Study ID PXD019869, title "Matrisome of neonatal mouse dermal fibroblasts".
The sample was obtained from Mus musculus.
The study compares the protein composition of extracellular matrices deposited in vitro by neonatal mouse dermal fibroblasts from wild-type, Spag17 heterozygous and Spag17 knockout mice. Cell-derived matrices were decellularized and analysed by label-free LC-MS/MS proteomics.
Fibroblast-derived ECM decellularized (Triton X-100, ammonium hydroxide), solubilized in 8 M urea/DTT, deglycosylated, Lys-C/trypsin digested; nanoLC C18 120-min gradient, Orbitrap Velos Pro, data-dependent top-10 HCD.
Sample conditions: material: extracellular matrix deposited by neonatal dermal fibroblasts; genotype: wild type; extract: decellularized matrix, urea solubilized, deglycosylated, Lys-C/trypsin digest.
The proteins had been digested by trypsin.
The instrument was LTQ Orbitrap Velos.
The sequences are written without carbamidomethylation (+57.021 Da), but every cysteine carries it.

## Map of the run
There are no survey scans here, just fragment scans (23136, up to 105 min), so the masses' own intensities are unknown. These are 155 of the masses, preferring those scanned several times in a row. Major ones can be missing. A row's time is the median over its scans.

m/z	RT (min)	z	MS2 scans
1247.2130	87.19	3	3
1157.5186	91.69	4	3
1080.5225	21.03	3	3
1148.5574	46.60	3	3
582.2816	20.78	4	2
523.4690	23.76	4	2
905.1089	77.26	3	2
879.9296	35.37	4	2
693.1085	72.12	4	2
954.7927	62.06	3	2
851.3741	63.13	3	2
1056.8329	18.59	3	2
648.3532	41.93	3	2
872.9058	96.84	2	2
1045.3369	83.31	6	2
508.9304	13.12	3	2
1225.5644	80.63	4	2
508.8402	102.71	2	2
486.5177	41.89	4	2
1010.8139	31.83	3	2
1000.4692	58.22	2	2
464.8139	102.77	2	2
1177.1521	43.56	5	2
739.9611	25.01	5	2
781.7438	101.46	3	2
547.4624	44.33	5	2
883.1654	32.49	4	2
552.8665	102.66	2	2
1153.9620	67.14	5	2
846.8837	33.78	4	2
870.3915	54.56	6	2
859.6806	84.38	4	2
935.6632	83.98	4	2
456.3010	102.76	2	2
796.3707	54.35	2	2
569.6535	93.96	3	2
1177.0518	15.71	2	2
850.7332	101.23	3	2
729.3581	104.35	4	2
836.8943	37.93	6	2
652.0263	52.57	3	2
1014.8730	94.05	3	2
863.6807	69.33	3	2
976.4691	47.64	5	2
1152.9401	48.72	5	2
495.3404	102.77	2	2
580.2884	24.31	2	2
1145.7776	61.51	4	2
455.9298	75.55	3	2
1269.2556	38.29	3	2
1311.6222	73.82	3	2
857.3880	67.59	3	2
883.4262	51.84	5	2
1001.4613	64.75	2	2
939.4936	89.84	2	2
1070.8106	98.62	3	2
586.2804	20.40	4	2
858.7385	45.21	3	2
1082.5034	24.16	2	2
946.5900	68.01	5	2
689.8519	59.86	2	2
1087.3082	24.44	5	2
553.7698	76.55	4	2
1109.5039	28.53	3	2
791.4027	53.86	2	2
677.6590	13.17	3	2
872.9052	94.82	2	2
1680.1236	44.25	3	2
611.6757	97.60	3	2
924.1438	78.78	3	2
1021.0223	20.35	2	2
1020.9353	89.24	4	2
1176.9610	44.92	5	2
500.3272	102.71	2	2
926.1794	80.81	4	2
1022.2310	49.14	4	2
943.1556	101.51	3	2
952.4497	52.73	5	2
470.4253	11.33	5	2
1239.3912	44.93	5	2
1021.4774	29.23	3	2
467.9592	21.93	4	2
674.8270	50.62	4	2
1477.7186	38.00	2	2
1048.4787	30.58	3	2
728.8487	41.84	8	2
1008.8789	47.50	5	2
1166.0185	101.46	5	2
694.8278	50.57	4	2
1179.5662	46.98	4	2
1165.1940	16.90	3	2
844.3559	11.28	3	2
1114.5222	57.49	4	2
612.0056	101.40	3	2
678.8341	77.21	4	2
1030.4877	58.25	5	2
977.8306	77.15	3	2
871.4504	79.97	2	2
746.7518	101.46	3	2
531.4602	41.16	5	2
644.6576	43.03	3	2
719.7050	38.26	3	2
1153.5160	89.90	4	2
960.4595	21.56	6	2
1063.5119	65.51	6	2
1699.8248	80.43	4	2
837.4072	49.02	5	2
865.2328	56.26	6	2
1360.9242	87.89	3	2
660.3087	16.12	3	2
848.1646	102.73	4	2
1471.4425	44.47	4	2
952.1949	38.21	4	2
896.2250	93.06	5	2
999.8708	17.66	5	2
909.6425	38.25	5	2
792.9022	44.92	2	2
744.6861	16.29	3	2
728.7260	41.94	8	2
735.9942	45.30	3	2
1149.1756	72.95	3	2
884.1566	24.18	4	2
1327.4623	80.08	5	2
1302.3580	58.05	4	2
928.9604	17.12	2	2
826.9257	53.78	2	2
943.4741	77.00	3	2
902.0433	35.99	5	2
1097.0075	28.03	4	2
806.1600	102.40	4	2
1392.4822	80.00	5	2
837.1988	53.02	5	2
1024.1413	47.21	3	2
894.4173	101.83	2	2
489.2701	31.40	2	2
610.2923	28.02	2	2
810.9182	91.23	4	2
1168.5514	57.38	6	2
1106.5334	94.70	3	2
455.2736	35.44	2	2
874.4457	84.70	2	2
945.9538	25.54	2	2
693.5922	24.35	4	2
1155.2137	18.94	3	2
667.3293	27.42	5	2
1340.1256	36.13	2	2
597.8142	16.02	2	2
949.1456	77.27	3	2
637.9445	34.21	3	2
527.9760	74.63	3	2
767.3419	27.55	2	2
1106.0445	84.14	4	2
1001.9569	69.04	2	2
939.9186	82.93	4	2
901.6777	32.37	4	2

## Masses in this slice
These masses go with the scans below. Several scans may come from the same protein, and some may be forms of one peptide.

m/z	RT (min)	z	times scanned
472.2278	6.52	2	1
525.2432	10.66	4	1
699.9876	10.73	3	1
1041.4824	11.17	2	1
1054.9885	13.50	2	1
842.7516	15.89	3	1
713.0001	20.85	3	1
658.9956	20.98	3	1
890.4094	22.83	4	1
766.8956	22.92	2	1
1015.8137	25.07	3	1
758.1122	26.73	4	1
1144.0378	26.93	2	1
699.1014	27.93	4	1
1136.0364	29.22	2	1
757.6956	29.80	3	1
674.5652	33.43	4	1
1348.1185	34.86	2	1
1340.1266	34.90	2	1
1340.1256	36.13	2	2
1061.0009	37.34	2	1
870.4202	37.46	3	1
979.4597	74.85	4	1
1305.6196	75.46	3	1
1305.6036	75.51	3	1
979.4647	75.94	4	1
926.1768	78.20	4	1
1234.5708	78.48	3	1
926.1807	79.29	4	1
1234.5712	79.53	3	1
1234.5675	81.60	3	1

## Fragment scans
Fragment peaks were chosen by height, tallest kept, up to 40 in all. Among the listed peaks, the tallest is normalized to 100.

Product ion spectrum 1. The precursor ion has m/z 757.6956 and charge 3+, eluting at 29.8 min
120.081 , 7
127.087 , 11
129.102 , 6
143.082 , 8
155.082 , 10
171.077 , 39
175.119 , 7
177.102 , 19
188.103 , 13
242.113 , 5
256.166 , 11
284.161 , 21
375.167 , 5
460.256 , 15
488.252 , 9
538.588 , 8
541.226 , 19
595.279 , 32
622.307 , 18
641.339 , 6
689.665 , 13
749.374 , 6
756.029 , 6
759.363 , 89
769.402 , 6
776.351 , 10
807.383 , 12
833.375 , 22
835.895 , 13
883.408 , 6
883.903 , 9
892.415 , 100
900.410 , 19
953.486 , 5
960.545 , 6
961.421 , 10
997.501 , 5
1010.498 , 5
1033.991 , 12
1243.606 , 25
Labelled peaks:
y1 175.119
y8 776.351
y9 833.375
y13 1243.606
y13++ 622.307
y17++ 807.383
y18++ 835.895
y19++ 892.415
y22++ 1033.991
y22+++ 689.665
b4 375.167
b5 488.252
y19-H2O++ 883.408
y19-NH3++ 883.903
a2 177.102
a5 460.256
GP-CO internal 127.087
P(+15.99)G-CO internal 143.082
GP internal 155.082
P(+15.99)G internal 171.077
GPS internal 242.113
P(+15.99)GL internal 284.161
P(+15.99)GPSGE internal 541.226
immonium F 120.081
Assignment: GFP(+15.99)GLP(+15.99)GPSGEPGKQGPSGSSGER
Confidence: 40%
Protein: Collagen alpha-1(I) chain (Col1a1, P11087), if the peptide is right

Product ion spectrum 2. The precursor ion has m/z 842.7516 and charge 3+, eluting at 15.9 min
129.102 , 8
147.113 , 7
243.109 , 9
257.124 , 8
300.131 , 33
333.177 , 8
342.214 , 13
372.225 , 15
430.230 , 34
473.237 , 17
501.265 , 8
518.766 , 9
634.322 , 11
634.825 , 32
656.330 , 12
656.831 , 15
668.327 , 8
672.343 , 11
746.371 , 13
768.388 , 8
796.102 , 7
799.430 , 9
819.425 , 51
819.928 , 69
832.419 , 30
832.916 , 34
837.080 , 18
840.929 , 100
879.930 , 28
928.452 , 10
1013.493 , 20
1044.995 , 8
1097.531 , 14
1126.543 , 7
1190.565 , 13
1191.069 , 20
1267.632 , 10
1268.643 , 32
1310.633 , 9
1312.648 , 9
Labelled peaks:
y1 147.113
y3 333.177
y5 501.265
y8 768.388
b11++ 518.766
b14++ 668.327
b16++ 746.371
b19++ 879.930
b20++ 928.452
b22++ 1013.493
b24++ 1097.531
b26++ 1190.565
y1-H2O 129.102
precursor-NH3+++ 837.080
b26++ 13C 1191.069
Assignment: GPRGETGPAGRP(+15.99)GEVGPP(+15.99)GPP(+15.99)GPAGEK
Confidence: 35%
Protein: Collagen alpha-1(I) chain (Col1a1, P11087), if the peptide is right

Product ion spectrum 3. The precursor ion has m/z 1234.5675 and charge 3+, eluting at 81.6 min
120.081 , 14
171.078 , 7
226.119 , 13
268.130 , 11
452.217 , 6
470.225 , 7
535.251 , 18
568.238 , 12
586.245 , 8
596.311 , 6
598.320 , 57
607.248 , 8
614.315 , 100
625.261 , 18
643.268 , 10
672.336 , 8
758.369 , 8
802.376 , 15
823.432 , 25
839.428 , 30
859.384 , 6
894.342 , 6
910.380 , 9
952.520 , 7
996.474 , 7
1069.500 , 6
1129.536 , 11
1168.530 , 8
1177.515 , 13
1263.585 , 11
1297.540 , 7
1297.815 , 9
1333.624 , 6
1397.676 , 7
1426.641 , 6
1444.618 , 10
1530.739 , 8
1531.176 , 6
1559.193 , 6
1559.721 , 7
Labelled peaks:
y5 614.315
y7 839.428
y8 952.520
y21++ 1129.536
b7 586.245
b8 643.268
b11 910.380
b14 1177.515
b17 1444.618
y5-H2O 596.311
b7-H2O 568.238
b8-H2O 625.261
b17-H2O 1426.641
P(+15.99)G internal 171.078
PQ internal 226.119
GPP(+15.99) internal 268.130
PP(+15.99)GPP(+15.99)G internal 535.251
immonium F 120.081
Assignment: TGDSGPAGPP(+15.99)GPP(+15.99)GPP(+15.99)GPPGPPSGGYDFSFLPQPP(+15.99)QEK
Confidence: 30%
Protein: Collagen alpha-1(I) chain (Col1a1, P11087), if the peptide is right

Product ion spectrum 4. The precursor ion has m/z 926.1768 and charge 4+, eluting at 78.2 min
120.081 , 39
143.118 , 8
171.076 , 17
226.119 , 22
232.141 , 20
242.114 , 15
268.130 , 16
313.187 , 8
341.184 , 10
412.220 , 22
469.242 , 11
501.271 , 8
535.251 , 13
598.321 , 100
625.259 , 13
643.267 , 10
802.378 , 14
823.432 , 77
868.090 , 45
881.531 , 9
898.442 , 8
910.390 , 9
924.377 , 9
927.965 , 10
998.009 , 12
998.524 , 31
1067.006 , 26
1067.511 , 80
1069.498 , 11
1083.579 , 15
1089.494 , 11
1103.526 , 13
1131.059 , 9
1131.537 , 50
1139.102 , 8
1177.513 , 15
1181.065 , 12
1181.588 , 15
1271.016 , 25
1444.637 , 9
Labelled peaks:
y4 501.271
y5 598.321
y7 823.432
y7++ 412.220
y9 1083.579
b8 643.267
b11 910.390
b14 1177.513
b17 1444.637
b8-H2O 625.259
GPA internal 226.119
SGP internal 242.114
GPP(+15.99) internal 268.130
PP(+15.99)GPP(+15.99)G internal 535.251
immonium F 120.081
Assignment: TGDSGPAGPP(+15.99)GPP(+15.99)GPP(+15.99)GP(+15.99)PGPPSGGYDFSFLPQPPQEK
Confidence: 15%
Competing matches: TGDSGPAGPP(+15.99)GPP(+15.99)GP(+15.99)PGPP(+15.99)GPPSGGYDFSFLPQPPQEK (15%)
Protein: Collagen alpha-1(I) chain (Col1a1, P11087), if the peptide is right

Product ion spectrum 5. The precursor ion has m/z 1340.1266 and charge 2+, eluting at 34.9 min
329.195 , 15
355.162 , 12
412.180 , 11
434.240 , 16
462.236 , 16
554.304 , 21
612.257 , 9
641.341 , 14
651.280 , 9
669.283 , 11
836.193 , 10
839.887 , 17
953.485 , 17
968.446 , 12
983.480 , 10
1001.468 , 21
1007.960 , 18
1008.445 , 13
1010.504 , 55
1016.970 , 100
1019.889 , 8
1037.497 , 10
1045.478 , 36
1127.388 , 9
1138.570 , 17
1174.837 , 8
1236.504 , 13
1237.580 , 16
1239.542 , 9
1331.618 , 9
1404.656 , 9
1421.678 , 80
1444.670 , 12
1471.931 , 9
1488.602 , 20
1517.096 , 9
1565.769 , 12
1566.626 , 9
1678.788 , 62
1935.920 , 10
Labelled peaks:
y3 329.195
y6 554.304
y7 641.341
y11 953.485
y12 1010.504
y13 1138.570
y16 1421.678
y19 1678.788
y19++ 839.887
y22++ 968.446
y23++ 1016.970
y24++ 1045.478
b5 462.236
b11 1001.468
y16-NH3 1404.656
y23-H2O++ 1007.960
y23-NH3++ 1008.445
a5 434.240
precursor-NH3++ 1331.618
PP(+15.99)GS internal 355.162
Assignment: GFSGLQGPP(+15.99)GSP(+15.99)GSPGEQGPSGASGPAGPR
Confidence: 40%
Protein: Collagen alpha-1(I) chain (Col1a1, P11087), if the peptide is right

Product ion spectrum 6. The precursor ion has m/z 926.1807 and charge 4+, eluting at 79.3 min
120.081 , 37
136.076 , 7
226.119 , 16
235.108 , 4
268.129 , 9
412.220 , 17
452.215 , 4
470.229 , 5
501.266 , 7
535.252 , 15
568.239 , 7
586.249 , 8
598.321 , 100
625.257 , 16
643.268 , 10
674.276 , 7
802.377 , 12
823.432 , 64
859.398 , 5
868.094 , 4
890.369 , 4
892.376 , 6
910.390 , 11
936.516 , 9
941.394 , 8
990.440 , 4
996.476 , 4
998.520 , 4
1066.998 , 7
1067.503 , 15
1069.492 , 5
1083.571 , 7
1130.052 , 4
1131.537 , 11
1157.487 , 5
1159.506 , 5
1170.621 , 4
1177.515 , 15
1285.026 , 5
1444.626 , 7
Labelled peaks:
y4 501.266
y5 598.321
y7 823.432
y7++ 412.220
y8 936.516
y10 1170.621
b7 586.249
b8 643.268
b11 910.390
b14 1177.515
b17 1444.626
b7-H2O 568.239
b8-H2O 625.257
b11-H2O 892.376
b14-H2O 1159.506
PQ internal 226.119
FS internal 235.108
GPP(+15.99) internal 268.129
PPQE internal 452.215
PP(+15.99)GPP(+15.99)G internal 535.252
immonium F 120.081
immonium Y 136.076
Assignment: TGDSGPAGPP(+15.99)GPP(+15.99)GPP(+15.99)GPP(+15.99)GPPSGGYDFSFLPQPPQEK
Confidence: 35%
Protein: Collagen alpha-1(I) chain (Col1a1, P11087), if the peptide is right

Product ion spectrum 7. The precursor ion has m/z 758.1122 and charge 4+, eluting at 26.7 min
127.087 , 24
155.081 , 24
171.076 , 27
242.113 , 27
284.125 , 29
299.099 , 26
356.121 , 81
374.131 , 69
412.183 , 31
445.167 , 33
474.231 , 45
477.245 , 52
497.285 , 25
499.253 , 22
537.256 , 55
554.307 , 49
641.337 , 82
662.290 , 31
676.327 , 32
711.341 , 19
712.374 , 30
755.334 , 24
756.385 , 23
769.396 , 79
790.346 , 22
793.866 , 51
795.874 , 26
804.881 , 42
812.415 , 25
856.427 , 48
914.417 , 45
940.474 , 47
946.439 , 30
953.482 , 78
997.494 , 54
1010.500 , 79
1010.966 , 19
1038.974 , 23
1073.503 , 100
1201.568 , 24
Labelled peaks:
y5 497.285
y6 554.307
y7 641.337
y8 712.374
y9 769.396
y10 856.427
y11 953.482
y11++ 477.245
y12 1010.500
y16++ 711.341
b8 812.415
b9 940.474
b10 997.494
b10++ 499.253
b14++ 676.327
b17++ 804.881
b20++ 946.439
b22++ 1038.974
b17-H2O++ 795.874
GP-CO internal 127.087
GP internal 155.081
P(+15.99)G internal 171.076
GSP internal 242.113
PGE internal 284.125
PGEQ internal 412.183
Assignment: GHRGFSGLQGPP(+15.99)GSP(+15.99)GSPGEQGPSGASGPAGPR
Confidence: 35%
Protein: Collagen alpha-1(I) chain (Col1a1, P11087), if the peptide is right

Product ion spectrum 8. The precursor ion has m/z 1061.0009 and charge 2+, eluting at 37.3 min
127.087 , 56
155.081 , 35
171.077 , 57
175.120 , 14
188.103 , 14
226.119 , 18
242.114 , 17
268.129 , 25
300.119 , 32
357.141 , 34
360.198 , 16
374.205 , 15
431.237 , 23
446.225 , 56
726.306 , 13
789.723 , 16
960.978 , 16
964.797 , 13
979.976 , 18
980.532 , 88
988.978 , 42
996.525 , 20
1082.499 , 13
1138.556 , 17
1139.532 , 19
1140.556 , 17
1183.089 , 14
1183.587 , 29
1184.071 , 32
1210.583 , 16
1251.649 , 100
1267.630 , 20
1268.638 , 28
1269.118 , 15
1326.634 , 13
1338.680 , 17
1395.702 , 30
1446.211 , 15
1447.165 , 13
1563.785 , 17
Labelled peaks:
y1 175.120
y3 360.198
y4 431.237
y10 980.532
y13 1251.649
y14 1338.680
y15 1395.702
y17 1563.785
y22++ 988.978
b9 726.306
y22-H2O++ 979.976
GPA internal 226.119
P(+15.99)GA internal 242.114
P(+15.99)GAD internal 357.141
Assignment: GSP(+15.99)GADGPAGSP(+15.99)GTPGPQGIAGQR
Confidence: 35%
Protein: Collagen alpha-1(I) chain (Col1a1, P11087), if the peptide is right

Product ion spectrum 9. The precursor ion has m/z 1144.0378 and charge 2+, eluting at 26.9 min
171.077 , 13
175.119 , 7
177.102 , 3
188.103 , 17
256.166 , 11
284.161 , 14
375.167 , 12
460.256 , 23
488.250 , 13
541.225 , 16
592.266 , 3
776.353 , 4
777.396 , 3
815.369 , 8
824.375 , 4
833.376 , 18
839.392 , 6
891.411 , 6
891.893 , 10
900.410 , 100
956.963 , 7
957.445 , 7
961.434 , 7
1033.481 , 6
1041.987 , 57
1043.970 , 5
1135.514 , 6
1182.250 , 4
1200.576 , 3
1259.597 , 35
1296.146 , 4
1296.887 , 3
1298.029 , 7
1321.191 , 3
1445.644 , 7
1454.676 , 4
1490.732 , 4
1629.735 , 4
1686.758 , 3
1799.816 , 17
Labelled peaks:
y1 175.119
y6 592.266
y8 776.353
y9 833.376
y10 961.434
y13 1259.597
y15 1445.644
y17 1629.735
y17++ 815.369
y18 1686.758
y19 1799.816
y19++ 900.410
y20++ 956.963
y22++ 1041.987
b4 375.167
b5 488.250
b15 1454.676
y19-H2O++ 891.411
y19-NH3++ 891.893
y22-NH3++ 1033.481
b18-H2O++ 839.392
a2 177.102
a5 460.256
precursor-NH3++ 1135.514
P(+15.99)G internal 171.077
P(+15.99)GL internal 284.161
P(+15.99)GPSGE internal 541.225
Assignment: GFP(+15.99)GLP(+15.99)GPSGEP(+15.99)GKQGPSGSSGER
Confidence: 75%
Protein: Collagen alpha-1(I) chain (Col1a1, P11087), if the peptide is right

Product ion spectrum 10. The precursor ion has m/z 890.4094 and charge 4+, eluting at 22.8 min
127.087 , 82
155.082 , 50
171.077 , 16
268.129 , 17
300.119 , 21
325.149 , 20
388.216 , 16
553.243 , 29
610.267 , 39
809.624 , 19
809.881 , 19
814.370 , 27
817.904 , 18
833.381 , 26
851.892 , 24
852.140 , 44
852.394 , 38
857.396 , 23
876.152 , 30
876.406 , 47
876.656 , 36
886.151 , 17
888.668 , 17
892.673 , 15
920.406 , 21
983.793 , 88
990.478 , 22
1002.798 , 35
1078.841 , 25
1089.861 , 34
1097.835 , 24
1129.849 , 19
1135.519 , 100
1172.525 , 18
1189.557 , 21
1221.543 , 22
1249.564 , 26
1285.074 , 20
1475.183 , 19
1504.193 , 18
Labelled peaks:
y4 388.216
y25++ 1172.525
y26+++ 814.370
y27++ 1249.564
y27+++ 833.381
y28++ 1285.074
y32++ 1475.183
y32+++ 983.793
y33+++ 1002.798
y35+++ 1078.841
y36+++ 1097.835
y37+++ 1135.519
y37++++ 851.892
y38++++ 876.152
b2 155.082
b3 268.129
b4 325.149
b6 553.243
b7 610.267
b11 990.478
a2 127.087
precursor-NH3++++ 886.151
P(+15.99)G internal 171.077
P(+15.99)GE internal 300.119
y37++++ 13C 852.140
y37++++ 13C2 852.394
y38++++ 13C 876.406
y38++++ 13C2 876.656
Assignment: GPP(+15.99)GPMGPP(+15.99)GLAGPP(+15.99)GESGREGSP(+15.99)GAEGSP(+15.99)GRDGAP(+15.99)GAK
Confidence: 30%
Protein: Collagen alpha-1(I) chain (Col1a1, P11087), if the peptide is right

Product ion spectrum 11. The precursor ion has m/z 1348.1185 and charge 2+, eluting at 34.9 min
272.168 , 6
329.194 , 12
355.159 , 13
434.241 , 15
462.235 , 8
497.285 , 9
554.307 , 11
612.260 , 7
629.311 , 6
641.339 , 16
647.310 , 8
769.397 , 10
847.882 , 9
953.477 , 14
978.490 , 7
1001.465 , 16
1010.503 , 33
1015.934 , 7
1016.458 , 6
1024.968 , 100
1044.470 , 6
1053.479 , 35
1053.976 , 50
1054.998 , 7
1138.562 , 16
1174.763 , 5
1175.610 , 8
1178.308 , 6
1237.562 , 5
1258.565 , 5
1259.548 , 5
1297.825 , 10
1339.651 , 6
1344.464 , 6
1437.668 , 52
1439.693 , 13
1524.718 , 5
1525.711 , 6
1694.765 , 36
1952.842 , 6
Labelled peaks:
y2 272.168
y3 329.194
y5 497.285
y6 554.307
y7 641.339
y9 769.397
y11 953.477
y12 1010.503
y13 1138.562
y16 1437.668
y17 1524.718
y19 1694.765
y19++ 847.882
y23++ 1024.968
y24++ 1053.479
b5 462.235
b7 647.310
b11 1001.465
b14 1258.565
y23-NH3++ 1016.458
y24-H2O++ 1044.470
y28-NH3++ 1237.562
b7-H2O 629.311
a5 434.241
PP(+15.99)GS internal 355.159
y24++ 13C 1053.976
y17 13C 1525.711
Assignment: GFSGLQGPP(+15.99)GSP(+15.99)GSP(+15.99)GEQGPSGASGPAGPR
Confidence: 70%
Competing matches: GFSGLQGP(+15.99)PGSP(+15.99)GSP(+15.99)GEQGPSGASGPAGPR (5%)
Protein: Collagen alpha-1(I) chain (Col1a1, P11087), if the peptide is right

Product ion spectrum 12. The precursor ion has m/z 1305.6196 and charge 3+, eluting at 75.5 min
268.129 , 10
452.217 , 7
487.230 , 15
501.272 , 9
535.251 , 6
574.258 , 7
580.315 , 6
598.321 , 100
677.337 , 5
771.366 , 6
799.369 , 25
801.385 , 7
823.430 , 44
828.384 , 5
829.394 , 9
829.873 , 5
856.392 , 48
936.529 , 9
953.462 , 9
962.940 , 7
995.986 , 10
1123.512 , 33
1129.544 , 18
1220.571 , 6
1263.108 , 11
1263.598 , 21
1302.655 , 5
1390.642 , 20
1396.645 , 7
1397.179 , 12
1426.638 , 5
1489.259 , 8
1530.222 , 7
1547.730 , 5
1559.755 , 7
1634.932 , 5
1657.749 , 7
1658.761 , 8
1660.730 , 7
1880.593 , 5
Labelled peaks:
y4 501.272
y5 598.321
y7 823.430
y8 936.529
y18++ 995.986
y21++ 1129.544
y24++ 1263.108
y27++ 1396.645
y30++ 1530.222
b5 487.230
b6 574.258
b9 799.369
b10 856.392
b11 953.462
b13 1123.512
b14 1220.571
b16 1390.642
b19 1657.749
b19++ 829.394
b22++ 962.940
y5-H2O 580.315
GPP(+15.99) internal 268.129
PPQE internal 452.217
PP(+15.99)GPP(+15.99)G internal 535.251
b19 13C 1658.761
Assignment: GRTGDSGPAGPP(+15.99)GPP(+15.99)GP(+15.99)PGPP(+15.99)GPPSGGYDFSFLPQPPQEK
Confidence: 20%
Competing matches: GRTGDSGPAGPP(+15.99)GPP(+15.99)GPP(+15.99)GP(+15.99)PGPPSGGYDFSFLPQPPQEK (20%)
Protein: Collagen alpha-1(I) chain (Col1a1, P11087), if the peptide is right

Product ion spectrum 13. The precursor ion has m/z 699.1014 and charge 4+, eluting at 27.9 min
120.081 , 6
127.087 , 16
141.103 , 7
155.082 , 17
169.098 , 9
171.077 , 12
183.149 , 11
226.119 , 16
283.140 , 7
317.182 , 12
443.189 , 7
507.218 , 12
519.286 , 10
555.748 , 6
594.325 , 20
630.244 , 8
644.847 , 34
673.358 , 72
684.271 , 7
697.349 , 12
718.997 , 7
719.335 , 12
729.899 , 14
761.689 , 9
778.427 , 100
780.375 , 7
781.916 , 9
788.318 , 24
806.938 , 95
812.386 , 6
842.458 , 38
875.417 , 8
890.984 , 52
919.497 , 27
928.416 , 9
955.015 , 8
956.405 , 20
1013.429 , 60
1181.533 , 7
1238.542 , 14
Labelled peaks:
y14++ 644.847
y15++ 673.358
y16++ 729.899
y17++ 778.427
y17+++ 519.286
y18++ 806.938
y19++ 842.458
y20++ 890.984
y20+++ 594.325
y21++ 919.497
y22++ 955.015
b6 630.244
b8 788.318
b9++ 443.189
b10 956.405
b11 1013.429
b11++ 507.218
b12++ 555.748
b14 1238.542
a10 928.416
GP-CO internal 127.087
PA-CO internal 141.103
GP internal 155.082
PA internal 169.098
PQ internal 226.119
GPQ internal 283.140
Assignment: N(+0.98)GDRGETGPAGPAGPIGPAGARGPAGPQGPR
Confidence: 85%
Protein: Collagen alpha-1(I) chain (Col1a1, P11087)

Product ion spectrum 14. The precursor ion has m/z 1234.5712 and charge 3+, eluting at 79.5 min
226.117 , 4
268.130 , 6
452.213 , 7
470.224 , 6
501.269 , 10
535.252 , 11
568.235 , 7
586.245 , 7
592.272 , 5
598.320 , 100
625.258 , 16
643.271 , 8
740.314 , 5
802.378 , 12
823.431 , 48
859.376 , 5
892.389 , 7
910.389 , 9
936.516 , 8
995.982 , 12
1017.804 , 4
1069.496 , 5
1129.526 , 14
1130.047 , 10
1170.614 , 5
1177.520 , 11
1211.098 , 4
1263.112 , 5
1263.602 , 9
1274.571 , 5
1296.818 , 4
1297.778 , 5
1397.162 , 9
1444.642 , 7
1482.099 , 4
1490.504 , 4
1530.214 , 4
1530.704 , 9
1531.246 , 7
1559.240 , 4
Labelled peaks:
y4 501.269
y5 598.320
y7 823.431
y8 936.516
y10 1170.614
y18++ 995.982
y21++ 1129.526
y24++ 1263.112
y30++ 1530.214
b7 586.245
b8 643.271
b9 740.314
b11 910.389
b14 1177.520
b15 1274.571
b17 1444.642
b7-H2O 568.235
b8-H2O 625.258
b11-H2O 892.389
PQ internal 226.117
GPP(+15.99) internal 268.130
PPQE internal 452.213
PP(+15.99)GPP(+15.99)G internal 535.252
y30++ 13C 1530.704
Assignment: TGDSGPAGPP(+15.99)GPP(+15.99)GPP(+15.99)GP(+15.99)PGPPSGGYDFSFLPQPPQEK
Confidence: 20%
Competing matches: TGDSGPAGPP(+15.99)GP(+15.99)PGPP(+15.99)GPP(+15.99)GPPSGGYDFSFLPQPPQEK (20%)
Protein: Collagen alpha-1(I) chain (Col1a1, P11087), if the peptide is right

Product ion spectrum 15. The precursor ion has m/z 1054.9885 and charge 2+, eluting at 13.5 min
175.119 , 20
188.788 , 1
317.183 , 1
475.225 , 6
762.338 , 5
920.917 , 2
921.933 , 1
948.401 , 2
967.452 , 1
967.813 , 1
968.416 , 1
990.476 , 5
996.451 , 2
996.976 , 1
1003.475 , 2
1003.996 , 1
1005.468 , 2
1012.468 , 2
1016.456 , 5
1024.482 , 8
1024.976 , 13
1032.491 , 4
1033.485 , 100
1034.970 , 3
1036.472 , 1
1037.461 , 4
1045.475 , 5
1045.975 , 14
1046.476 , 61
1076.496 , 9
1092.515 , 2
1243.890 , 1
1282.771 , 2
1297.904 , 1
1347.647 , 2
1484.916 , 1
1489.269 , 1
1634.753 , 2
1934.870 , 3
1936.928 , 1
Labelled peaks:
y1 175.119
y4 475.225
y7 762.338
y9 948.401
y10 1076.496
b11 1033.485
b14 1347.647
b17 1634.753
b20 1934.870
y20-NH3++ 996.451
b11-NH3 1016.456
precursor-H2O++ 1045.975
precursor-NH3++ 1046.476
Assignment: (+43.01)-GPAGPQGPRGDKGETGEQGDR
Confidence: 40%
Protein: Collagen alpha-1(I) chain (Col1a1, P11087), if the peptide is right

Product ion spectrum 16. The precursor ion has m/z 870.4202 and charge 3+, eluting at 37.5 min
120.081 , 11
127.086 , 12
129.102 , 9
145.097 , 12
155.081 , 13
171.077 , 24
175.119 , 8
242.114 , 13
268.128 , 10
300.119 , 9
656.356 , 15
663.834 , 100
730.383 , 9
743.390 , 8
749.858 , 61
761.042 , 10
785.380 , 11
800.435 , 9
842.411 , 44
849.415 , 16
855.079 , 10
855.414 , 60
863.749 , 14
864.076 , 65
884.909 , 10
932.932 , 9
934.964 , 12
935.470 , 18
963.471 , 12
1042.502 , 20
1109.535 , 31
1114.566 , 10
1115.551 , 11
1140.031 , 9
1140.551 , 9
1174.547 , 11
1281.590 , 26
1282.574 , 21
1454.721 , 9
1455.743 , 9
Labelled peaks: none
Assignment: no confident match

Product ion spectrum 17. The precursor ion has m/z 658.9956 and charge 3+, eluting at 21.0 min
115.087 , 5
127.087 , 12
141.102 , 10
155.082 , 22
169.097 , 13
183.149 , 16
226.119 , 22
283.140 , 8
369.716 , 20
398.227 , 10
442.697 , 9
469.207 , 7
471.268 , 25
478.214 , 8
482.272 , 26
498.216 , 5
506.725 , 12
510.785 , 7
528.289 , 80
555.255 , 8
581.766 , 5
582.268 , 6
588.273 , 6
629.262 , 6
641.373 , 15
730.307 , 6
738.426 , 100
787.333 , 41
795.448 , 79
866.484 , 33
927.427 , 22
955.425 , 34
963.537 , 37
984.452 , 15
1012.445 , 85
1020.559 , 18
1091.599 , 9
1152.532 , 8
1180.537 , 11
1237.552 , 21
Labelled peaks:
y5 471.268
y6 528.289
y7 641.373
y8 738.426
y8++ 369.716
y9 795.448
y9++ 398.227
y10 866.484
y11 963.537
y11++ 482.272
y12 1020.559
y12++ 510.785
y13 1091.599
b6 629.262
b7 730.307
b8 787.333
b9++ 442.697
b10 955.425
b10++ 478.214
b11 1012.445
b11++ 506.725
b12++ 555.255
b13 1180.537
b14 1237.552
b10-H2O++ 469.207
b11-NH3++ 498.216
b13-H2O++ 581.766
a10 927.427
a11 984.452
GP-CO internal 127.087
PA-CO internal 141.102
GP internal 155.082
PA internal 169.097
GPA internal 226.119
GPAG internal 283.140
b13-H2O++ 13C 582.268
Assignment: NGDRGETGPAGPAGPIGPAGAR
Confidence: 99%
Protein: Collagen alpha-1(I) chain (Col1a1, P11087)

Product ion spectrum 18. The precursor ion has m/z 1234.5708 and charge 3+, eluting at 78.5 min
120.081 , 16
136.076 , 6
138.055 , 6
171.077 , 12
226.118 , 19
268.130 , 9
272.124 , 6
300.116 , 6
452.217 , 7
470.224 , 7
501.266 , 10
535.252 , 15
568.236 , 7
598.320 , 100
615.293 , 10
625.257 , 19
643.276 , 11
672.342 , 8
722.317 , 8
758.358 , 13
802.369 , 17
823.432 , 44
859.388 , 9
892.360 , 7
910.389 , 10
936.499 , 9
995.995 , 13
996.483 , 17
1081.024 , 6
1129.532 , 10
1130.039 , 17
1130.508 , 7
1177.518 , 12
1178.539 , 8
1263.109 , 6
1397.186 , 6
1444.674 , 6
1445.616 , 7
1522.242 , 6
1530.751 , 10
Labelled peaks:
y4 501.266
y5 598.320
y7 823.432
y8 936.499
y18++ 995.995
y20++ 1081.024
y21++ 1129.532
y24++ 1263.109
b8 643.276
b11 910.389
b14 1177.518
b7-H2O 568.236
b8-H2O 625.257
b9-H2O 722.317
P(+15.99)G internal 171.077
PQ internal 226.118
GPP(+15.99) internal 268.130
PPQE internal 452.217
PP(+15.99)GP(+15.99)PG internal 535.252
immonium F 120.081
immonium Y 136.076
y21++ 13C 1130.039
Assignment: TGDSGPAGPP(+15.99)GP(+15.99)PGP(+15.99)PGPP(+15.99)GPPSGGYDFSFLPQPPQEK
Confidence: 35%
Protein: Collagen alpha-1(I) chain (Col1a1, P11087), if the peptide is right

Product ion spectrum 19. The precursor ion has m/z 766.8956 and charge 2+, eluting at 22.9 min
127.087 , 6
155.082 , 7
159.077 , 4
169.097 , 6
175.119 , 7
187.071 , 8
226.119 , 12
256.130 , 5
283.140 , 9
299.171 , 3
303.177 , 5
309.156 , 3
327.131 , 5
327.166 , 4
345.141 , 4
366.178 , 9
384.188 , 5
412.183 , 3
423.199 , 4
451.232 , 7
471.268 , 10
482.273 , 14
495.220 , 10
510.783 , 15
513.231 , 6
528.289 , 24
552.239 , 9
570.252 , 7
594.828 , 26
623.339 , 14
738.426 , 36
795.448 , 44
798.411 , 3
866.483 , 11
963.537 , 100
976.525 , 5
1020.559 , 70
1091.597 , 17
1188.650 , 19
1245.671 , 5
Against scan 17, this peptide measures about 442.19 Da lighter. Shared peaks include that scan's y8, y9, y10, y11, y11++, y12, y12++ and y13. Shifted by that mass: scan 17's b6 to 187.071 (b2 here), b8 to 345.141 (b4 here), b10 to 513.231 (b6 here), b11 to 570.252 (b7 here).
Labelled peaks:
y1 175.119
y3 303.177
y5 471.268
y6 528.289
y8 738.426
y9 795.448
y10 866.483
y11 963.537
y11++ 482.273
y12 1020.559
y12++ 510.783
y13 1091.597
y14 1188.650
y14++ 594.828
y15 1245.671
y15++ 623.339
b2 187.071
b4 345.141
b6 513.231
b7 570.252
b4-H2O 327.131
b6-H2O 495.220
b7-H2O 552.239
a2 159.077
GP-CO internal 127.087
GP internal 155.082
PA internal 169.097
GPA internal 226.119
TGP internal 256.130
GPAG internal 283.140
TGPA internal 327.166
PAGPAG internal 451.232
Assignment: GETGPAGPAGPIGPAGAR
Confidence: 99%
Protein: Collagen alpha-1(I) chain (Col1a1, P11087)

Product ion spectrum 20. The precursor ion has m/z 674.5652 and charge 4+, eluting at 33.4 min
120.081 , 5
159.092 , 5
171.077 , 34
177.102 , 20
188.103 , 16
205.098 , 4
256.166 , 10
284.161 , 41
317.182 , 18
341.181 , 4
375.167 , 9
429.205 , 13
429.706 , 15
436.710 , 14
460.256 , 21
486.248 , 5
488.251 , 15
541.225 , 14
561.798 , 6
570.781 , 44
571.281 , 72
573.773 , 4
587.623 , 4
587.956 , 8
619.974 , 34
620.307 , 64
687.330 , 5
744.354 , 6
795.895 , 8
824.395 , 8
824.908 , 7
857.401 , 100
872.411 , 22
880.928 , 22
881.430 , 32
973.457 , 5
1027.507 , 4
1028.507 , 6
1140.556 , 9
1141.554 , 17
Labelled peaks: none
Assignment: not identified

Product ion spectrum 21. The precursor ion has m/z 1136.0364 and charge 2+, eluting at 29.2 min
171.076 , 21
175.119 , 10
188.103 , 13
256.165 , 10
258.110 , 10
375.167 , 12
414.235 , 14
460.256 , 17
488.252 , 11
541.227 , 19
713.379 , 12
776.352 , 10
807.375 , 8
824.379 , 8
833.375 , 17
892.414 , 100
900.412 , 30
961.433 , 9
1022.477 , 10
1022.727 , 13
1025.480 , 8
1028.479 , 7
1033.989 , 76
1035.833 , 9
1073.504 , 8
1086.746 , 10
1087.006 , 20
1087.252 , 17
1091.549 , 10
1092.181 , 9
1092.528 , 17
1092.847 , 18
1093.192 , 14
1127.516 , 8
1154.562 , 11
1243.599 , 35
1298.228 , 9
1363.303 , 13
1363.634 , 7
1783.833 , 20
Labelled peaks:
y1 175.119
y8 776.352
y9 833.375
y10 961.433
y13 1243.599
y17++ 807.375
y19 1783.833
y19++ 892.414
y22++ 1033.989
b4 375.167
b5 488.252
b11 1028.479
y22-NH3++ 1025.480
a5 460.256
precursor-NH3++ 1127.516
P(+15.99)G internal 171.076
P(+15.99)GPSGE internal 541.227
Assignment: GFP(+15.99)GLP(+15.99)GPSGEPGKQGPSGSSGER
Confidence: 40%
Protein: Collagen alpha-1(I) chain (Col1a1, P11087), if the peptide is right

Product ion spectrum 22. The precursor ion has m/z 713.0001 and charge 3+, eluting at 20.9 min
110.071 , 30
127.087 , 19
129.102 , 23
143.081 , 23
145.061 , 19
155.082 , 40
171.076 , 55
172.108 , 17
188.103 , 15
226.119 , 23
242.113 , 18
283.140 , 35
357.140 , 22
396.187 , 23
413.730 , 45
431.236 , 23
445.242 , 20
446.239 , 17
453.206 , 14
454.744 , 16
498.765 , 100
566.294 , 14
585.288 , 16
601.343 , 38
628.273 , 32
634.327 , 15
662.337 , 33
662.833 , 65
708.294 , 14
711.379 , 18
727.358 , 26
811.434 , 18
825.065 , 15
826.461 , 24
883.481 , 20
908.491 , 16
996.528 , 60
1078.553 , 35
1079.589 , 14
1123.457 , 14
Labelled peaks:
y4 431.236
y6 601.343
y8 826.461
y8++ 413.730
y9 883.481
y10 996.528
y10++ 498.765
y13++ 634.327
b2 145.061
b9-H2O 708.294
b14-H2O 1123.457
GPA internal 226.119
P(+15.99)GA internal 242.113
GPQ internal 283.140
P(+15.99)GAD internal 357.140
P(+15.99)GPQ internal 396.187
P(+15.99)GPQGI internal 566.294
Assignment: GSP(+15.99)GADGPAGSP(+15.99)GTP(+15.99)GPQGIAGQR
Confidence: 35%
Protein: Collagen alpha-1(I) chain (Col1a1, P11087), if the peptide is right

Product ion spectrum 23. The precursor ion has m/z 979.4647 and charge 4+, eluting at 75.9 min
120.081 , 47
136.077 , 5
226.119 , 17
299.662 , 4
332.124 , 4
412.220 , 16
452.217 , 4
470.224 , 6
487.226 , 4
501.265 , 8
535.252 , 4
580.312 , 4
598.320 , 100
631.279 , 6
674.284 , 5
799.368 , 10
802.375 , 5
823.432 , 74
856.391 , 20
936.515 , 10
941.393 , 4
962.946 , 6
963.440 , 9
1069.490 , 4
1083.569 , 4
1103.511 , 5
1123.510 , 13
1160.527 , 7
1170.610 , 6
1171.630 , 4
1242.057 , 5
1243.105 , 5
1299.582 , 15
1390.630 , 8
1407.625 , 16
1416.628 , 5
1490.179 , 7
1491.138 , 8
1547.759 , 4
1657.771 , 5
Labelled peaks:
y4 501.265
y5 598.320
y5++ 299.662
y7 823.432
y7++ 412.220
y8 936.515
y9 1083.569
y10 1170.610
b5 487.226
b7 631.279
b9 799.368
b10 856.391
b13 1123.510
b16 1390.630
b19 1657.771
b22++ 962.946
b25++ 1103.511
b27++ 1160.527
b28++ 1242.057
b29++ 1299.582
b31++ 1416.628
b32++ 1490.179
y5-H2O 580.312
b31-H2O++ 1407.625
PQ internal 226.119
PPQE internal 452.217
PP(+15.99)GPP(+15.99)G internal 535.252
immonium F 120.081
immonium Y 136.077
b22++ 13C 963.440
Assignment: GRTGDSGPAGPP(+15.99)GPP(+15.99)GPP(+15.99)GPP(+15.99)GPPSGGYDFSFLPQPPQEK
Confidence: 35%
Protein: Collagen alpha-1(I) chain (Col1a1, P11087), if the peptide is right

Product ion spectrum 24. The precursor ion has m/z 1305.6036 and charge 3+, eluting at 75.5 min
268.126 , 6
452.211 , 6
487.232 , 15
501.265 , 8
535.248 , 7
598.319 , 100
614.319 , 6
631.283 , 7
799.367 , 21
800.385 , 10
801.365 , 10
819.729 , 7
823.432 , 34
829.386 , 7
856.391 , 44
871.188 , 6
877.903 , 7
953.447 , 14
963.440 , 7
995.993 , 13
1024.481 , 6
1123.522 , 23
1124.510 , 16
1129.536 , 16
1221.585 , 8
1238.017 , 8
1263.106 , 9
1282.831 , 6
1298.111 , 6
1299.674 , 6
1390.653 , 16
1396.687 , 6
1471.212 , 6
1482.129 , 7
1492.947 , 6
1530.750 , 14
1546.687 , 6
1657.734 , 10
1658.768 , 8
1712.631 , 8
Labelled peaks:
y4 501.265
y5 598.319
y7 823.432
y18++ 995.993
y19++ 1024.481
y21++ 1129.536
y24++ 1263.106
y27++ 1396.687
b5 487.232
b7 631.283
b9 799.367
b10 856.391
b11 953.447
b13 1123.522
b16 1390.653
b19 1657.734
b19++ 829.386
b20++ 877.903
b33++ 1546.687
y11-H2O 1299.674
PPQE internal 452.211
PP(+15.99)GPP(+15.99)G internal 535.248
Assignment: GRTGDSGPAGPP(+15.99)GPP(+15.99)GPP(+15.99)GPP(+15.99)GPPSGGYDFSFLPQPPQEK
Confidence: 35%
Protein: Collagen alpha-1(I) chain (Col1a1, P11087), if the peptide is right

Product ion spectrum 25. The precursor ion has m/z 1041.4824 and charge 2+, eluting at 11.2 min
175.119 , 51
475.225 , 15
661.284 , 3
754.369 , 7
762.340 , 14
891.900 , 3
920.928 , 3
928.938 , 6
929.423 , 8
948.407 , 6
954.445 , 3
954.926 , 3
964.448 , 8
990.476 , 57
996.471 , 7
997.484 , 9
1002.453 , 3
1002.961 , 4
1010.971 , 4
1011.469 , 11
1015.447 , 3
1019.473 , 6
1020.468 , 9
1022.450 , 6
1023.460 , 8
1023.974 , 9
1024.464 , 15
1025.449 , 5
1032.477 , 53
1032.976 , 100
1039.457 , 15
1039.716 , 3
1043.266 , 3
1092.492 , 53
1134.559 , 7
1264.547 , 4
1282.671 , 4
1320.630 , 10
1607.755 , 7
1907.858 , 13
Labelled peaks: none
Assignment: not identified

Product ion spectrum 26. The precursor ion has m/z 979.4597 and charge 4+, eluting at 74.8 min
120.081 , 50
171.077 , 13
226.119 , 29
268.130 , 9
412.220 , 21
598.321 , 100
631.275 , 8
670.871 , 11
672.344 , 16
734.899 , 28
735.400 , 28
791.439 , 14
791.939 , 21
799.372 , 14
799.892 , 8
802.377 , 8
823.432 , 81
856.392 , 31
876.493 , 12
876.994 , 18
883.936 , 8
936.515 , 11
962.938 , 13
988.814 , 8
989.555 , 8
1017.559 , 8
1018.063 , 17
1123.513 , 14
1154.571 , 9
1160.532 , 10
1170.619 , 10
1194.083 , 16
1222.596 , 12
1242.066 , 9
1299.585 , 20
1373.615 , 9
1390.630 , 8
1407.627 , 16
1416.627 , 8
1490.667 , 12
Labelled peaks:
y5 598.321
y7 823.432
y7++ 412.220
y8 936.515
y10 1170.619
b7 631.275
b9 799.372
b10 856.392
b13 1123.513
b16 1390.630
b22++ 962.938
b27++ 1160.532
b28++ 1242.066
b29++ 1299.585
b31++ 1416.627
b16-NH3 1373.615
b31-H2O++ 1407.627
P(+15.99)G internal 171.077
PQ internal 226.119
GPP(+15.99) internal 268.130
immonium F 120.081
Assignment: GRTGDSGPAGPP(+15.99)GPP(+15.99)GPP(+15.99)GPP(+15.99)GPPSGGYDFSFLPQPPQEK
Confidence: 30%
Protein: Collagen alpha-1(I) chain (Col1a1, P11087), if the peptide is right

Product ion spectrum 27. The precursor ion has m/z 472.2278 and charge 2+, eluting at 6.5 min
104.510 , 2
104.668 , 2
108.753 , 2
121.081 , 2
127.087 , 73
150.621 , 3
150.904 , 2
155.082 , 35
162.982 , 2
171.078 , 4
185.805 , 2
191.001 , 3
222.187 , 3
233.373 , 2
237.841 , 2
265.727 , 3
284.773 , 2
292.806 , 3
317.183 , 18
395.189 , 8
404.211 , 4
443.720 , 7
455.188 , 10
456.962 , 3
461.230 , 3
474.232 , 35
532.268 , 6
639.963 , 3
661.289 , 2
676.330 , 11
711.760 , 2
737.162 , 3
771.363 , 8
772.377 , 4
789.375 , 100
Labelled peaks:
y3 317.183
y4 404.211
y5 461.230
y6 532.268
y8 676.330
y9 789.375
y9++ 395.189
y10++ 443.720
b2 155.082
y9-H2O 771.363
a2 127.087
P(+15.99)G internal 171.078
Assignment: GPP(+15.99)GSAGSP(+15.99)GK
Confidence: 75%
Protein: Collagen alpha-1(I) chain (Col1a1, P11087), if the peptide is right

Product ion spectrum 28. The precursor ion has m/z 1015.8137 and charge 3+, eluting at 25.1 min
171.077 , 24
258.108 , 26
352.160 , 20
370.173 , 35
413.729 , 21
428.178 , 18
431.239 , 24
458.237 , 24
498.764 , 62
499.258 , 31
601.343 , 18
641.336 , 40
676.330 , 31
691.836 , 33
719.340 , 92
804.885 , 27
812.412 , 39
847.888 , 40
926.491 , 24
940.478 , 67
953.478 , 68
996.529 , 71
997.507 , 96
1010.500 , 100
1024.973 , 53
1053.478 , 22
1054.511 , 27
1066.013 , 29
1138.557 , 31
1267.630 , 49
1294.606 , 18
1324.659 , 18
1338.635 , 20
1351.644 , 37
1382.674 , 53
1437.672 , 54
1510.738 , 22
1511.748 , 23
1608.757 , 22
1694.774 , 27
Labelled peaks:
y7 641.336
y11 953.478
y12 1010.500
y13 1138.557
y16 1437.672
y16++ 719.340
y19 1694.774
y19++ 847.888
y23++ 1024.973
y24++ 1053.478
b8 812.412
b9 940.478
b10 997.507
b10++ 499.258
b14 1351.644
b14++ 676.330
b17 1608.757
b17++ 804.885
P(+15.99)G internal 171.077
EQ internal 258.108
QGPS internal 370.173
P(+15.99)GEQ internal 428.178
Assignment: GHRGFSGLQGPP(+15.99)GSP(+15.99)GSP(+15.99)GEQGPSGASGPAGPR
Confidence: 35%
Protein: Collagen alpha-1(I) chain (Col1a1, P11087), if the peptide is right

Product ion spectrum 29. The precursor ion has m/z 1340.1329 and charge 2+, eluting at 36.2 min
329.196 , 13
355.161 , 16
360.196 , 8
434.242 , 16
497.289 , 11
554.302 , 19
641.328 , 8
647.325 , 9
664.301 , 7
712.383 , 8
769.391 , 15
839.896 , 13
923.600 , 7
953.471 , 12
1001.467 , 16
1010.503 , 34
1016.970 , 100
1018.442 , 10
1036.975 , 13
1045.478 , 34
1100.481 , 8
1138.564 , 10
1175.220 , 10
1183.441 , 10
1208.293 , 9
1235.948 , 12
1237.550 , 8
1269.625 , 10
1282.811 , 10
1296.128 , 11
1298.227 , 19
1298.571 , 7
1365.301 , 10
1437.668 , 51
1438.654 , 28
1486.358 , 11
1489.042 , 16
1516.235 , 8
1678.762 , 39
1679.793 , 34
Labelled peaks:
y3 329.196
y5 497.289
y6 554.302
y7 641.328
y8 712.383
y9 769.391
y11 953.471
y12 1010.503
y13 1138.564
y16 1437.668
y19 1678.762
y19++ 839.896
y23++ 1016.970
y24++ 1045.478
b7 647.325
b11 1001.467
y24-NH3++ 1036.975
PP(+15.99)GS internal 355.161
Assignment: GFSGLQGPP(+15.99)GSPGSP(+15.99)GEQGPSGASGPAGPR
Confidence: 35%
Protein: Collagen alpha-1(I) chain (Col1a1, P11087), if the peptide is right

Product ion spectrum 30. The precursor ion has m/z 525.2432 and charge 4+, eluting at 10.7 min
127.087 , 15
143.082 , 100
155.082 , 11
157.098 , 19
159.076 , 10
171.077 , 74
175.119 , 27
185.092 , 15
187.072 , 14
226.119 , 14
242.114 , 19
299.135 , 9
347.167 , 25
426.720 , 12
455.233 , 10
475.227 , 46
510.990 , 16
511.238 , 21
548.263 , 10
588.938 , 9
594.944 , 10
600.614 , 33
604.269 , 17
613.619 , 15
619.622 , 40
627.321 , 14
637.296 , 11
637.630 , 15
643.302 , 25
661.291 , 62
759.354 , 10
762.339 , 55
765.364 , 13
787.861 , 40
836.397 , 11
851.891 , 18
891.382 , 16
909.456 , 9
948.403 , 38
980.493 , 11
Labelled peaks:
y1 175.119
y3 347.167
y4 475.227
y5 604.269
y6 661.291
y7 762.339
y8 891.382
y9 948.403
y14++ 759.354
y15++ 787.861
y16++ 851.891
y17+++ 600.614
y18+++ 619.622
y19+++ 643.302
y20++++ 510.990
b2 171.077
b3 242.114
b4 299.135
a2 143.082
GP-CO internal 127.087
GP internal 155.082
P(+15.99)A-CO internal 157.098
TG internal 159.076
P(+15.99)A internal 185.092
GE internal 187.072
PQ internal 226.119
P(+15.99)RGDKG internal 627.321
y20++++ 13C 511.238
Assignment: GP(+15.99)AGPQGP(+15.99)RGDKGETGEQGDR
Confidence: 65%
Protein: Collagen alpha-1(I) chain (Col1a1, P11087), if the peptide is right

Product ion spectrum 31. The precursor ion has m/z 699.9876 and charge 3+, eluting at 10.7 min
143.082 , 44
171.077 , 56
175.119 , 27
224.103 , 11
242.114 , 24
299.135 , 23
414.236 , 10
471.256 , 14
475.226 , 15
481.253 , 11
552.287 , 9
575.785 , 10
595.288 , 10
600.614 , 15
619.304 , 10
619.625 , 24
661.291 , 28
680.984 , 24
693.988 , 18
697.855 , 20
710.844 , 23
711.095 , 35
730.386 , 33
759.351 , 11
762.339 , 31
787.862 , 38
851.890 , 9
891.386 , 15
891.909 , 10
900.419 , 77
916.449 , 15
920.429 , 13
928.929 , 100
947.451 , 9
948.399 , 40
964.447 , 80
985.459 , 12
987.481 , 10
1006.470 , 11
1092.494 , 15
Labelled peaks: none
Assignment: unknown

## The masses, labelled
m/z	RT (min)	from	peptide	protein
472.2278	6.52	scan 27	GPP(+15.99)GSAGSP(+15.99)GK (uncertain)	Col1a1, if the peptide is right
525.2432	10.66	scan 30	GP(+15.99)AGPQGP(+15.99)RGDKGETGEQGDR (uncertain)	Col1a1, if the peptide is right
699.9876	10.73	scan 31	not assigned	-
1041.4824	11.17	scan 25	not assigned	-
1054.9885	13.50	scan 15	(+43.01)-GPAGPQGPRGDKGETGEQGDR (only a guess)	Col1a1, if the peptide is right
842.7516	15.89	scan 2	GPRGETGPAGRP(+15.99)GEVGPP(+15.99)GPP(+15.99)GPAGEK (only a guess)	Col1a1, if the peptide is right
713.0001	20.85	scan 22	GSP(+15.99)GADGPAGSP(+15.99)GTP(+15.99)GPQGIAGQR (only a guess)	Col1a1, if the peptide is right
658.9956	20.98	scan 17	NGDRGETGPAGPAGPIGPAGAR	Col1a1
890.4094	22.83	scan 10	GPP(+15.99)GPMGPP(+15.99)GLAGPP(+15.99)GESGREGSP(+15.99)GAEGSP(+15.99)GRDGAP(+15.99)GAK (only a guess)	Col1a1, if the peptide is right
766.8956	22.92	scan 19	GETGPAGPAGPIGPAGAR	Col1a1
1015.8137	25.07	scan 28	GHRGFSGLQGPP(+15.99)GSP(+15.99)GSP(+15.99)GEQGPSGASGPAGPR (only a guess)	Col1a1, if the peptide is right
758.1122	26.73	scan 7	GHRGFSGLQGPP(+15.99)GSP(+15.99)GSPGEQGPSGASGPAGPR (only a guess)	Col1a1, if the peptide is right
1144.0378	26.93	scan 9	GFP(+15.99)GLP(+15.99)GPSGEP(+15.99)GKQGPSGSSGER (uncertain)	Col1a1, if the peptide is right
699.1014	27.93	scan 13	N(+0.98)GDRGETGPAGPAGPIGPAGARGPAGPQGPR	Col1a1
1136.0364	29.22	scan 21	GFP(+15.99)GLP(+15.99)GPSGEPGKQGPSGSSGER (only a guess)	Col1a1, if the peptide is right
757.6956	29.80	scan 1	GFP(+15.99)GLP(+15.99)GPSGEPGKQGPSGSSGER (only a guess)	Col1a1, if the peptide is right
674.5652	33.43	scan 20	not assigned	-
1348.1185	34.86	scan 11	GFSGLQGPP(+15.99)GSP(+15.99)GSP(+15.99)GEQGPSGASGPAGPR (uncertain)	Col1a1, if the peptide is right
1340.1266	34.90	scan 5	GFSGLQGPP(+15.99)GSP(+15.99)GSPGEQGPSGASGPAGPR (only a guess)	Col1a1, if the peptide is right
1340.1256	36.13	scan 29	GFSGLQGPP(+15.99)GSPGSP(+15.99)GEQGPSGASGPAGPR (only a guess)	Col1a1, if the peptide is right
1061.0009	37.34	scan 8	GSP(+15.99)GADGPAGSP(+15.99)GTPGPQGIAGQR (only a guess)	Col1a1, if the peptide is right
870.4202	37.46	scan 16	not assigned	-
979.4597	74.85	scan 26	GRTGDSGPAGPP(+15.99)GPP(+15.99)GPP(+15.99)GPP(+15.99)GPPSGGYDFSFLPQPPQEK (only a guess)	Col1a1, if the peptide is right
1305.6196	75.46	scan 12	GRTGDSGPAGPP(+15.99)GPP(+15.99)GP(+15.99)PGPP(+15.99)GPPSGGYDFSFLPQPPQEK (only a guess)	Col1a1, if the peptide is right
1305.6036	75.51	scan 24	GRTGDSGPAGPP(+15.99)GPP(+15.99)GPP(+15.99)GPP(+15.99)GPPSGGYDFSFLPQPPQEK (only a guess)	Col1a1, if the peptide is right
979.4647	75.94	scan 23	GRTGDSGPAGPP(+15.99)GPP(+15.99)GPP(+15.99)GPP(+15.99)GPPSGGYDFSFLPQPPQEK (only a guess)	Col1a1, if the peptide is right
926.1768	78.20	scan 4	TGDSGPAGPP(+15.99)GPP(+15.99)GPP(+15.99)GP(+15.99)PGPPSGGYDFSFLPQPPQEK (only a guess)	Col1a1, if the peptide is right
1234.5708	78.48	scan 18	TGDSGPAGPP(+15.99)GP(+15.99)PGP(+15.99)PGPP(+15.99)GPPSGGYDFSFLPQPPQEK (only a guess)	Col1a1, if the peptide is right
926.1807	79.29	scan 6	TGDSGPAGPP(+15.99)GPP(+15.99)GPP(+15.99)GPP(+15.99)GPPSGGYDFSFLPQPPQEK (only a guess)	Col1a1, if the peptide is right
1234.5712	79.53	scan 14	TGDSGPAGPP(+15.99)GPP(+15.99)GPP(+15.99)GP(+15.99)PGPPSGGYDFSFLPQPPQEK (only a guess)	Col1a1, if the peptide is right
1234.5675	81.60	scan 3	TGDSGPAGPP(+15.99)GPP(+15.99)GPP(+15.99)GPPGPPSGGYDFSFLPQPP(+15.99)QEK (only a guess)	Col1a1, if the peptide is right

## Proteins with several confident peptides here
- Scans 13, 17 and 19: 3 peptides of Collagen alpha-1(I) chain (Col1a1, P11087). These scans cover residues 1052-1082 of its 1453 residues. Scans 1, 2, 3, 4, 5, 6, 7, 8, 9, 10, 11, 12, 14, 15, 18, 21, 22, 23, 24, 26, 27, 28, 29 and 30 may belong here too.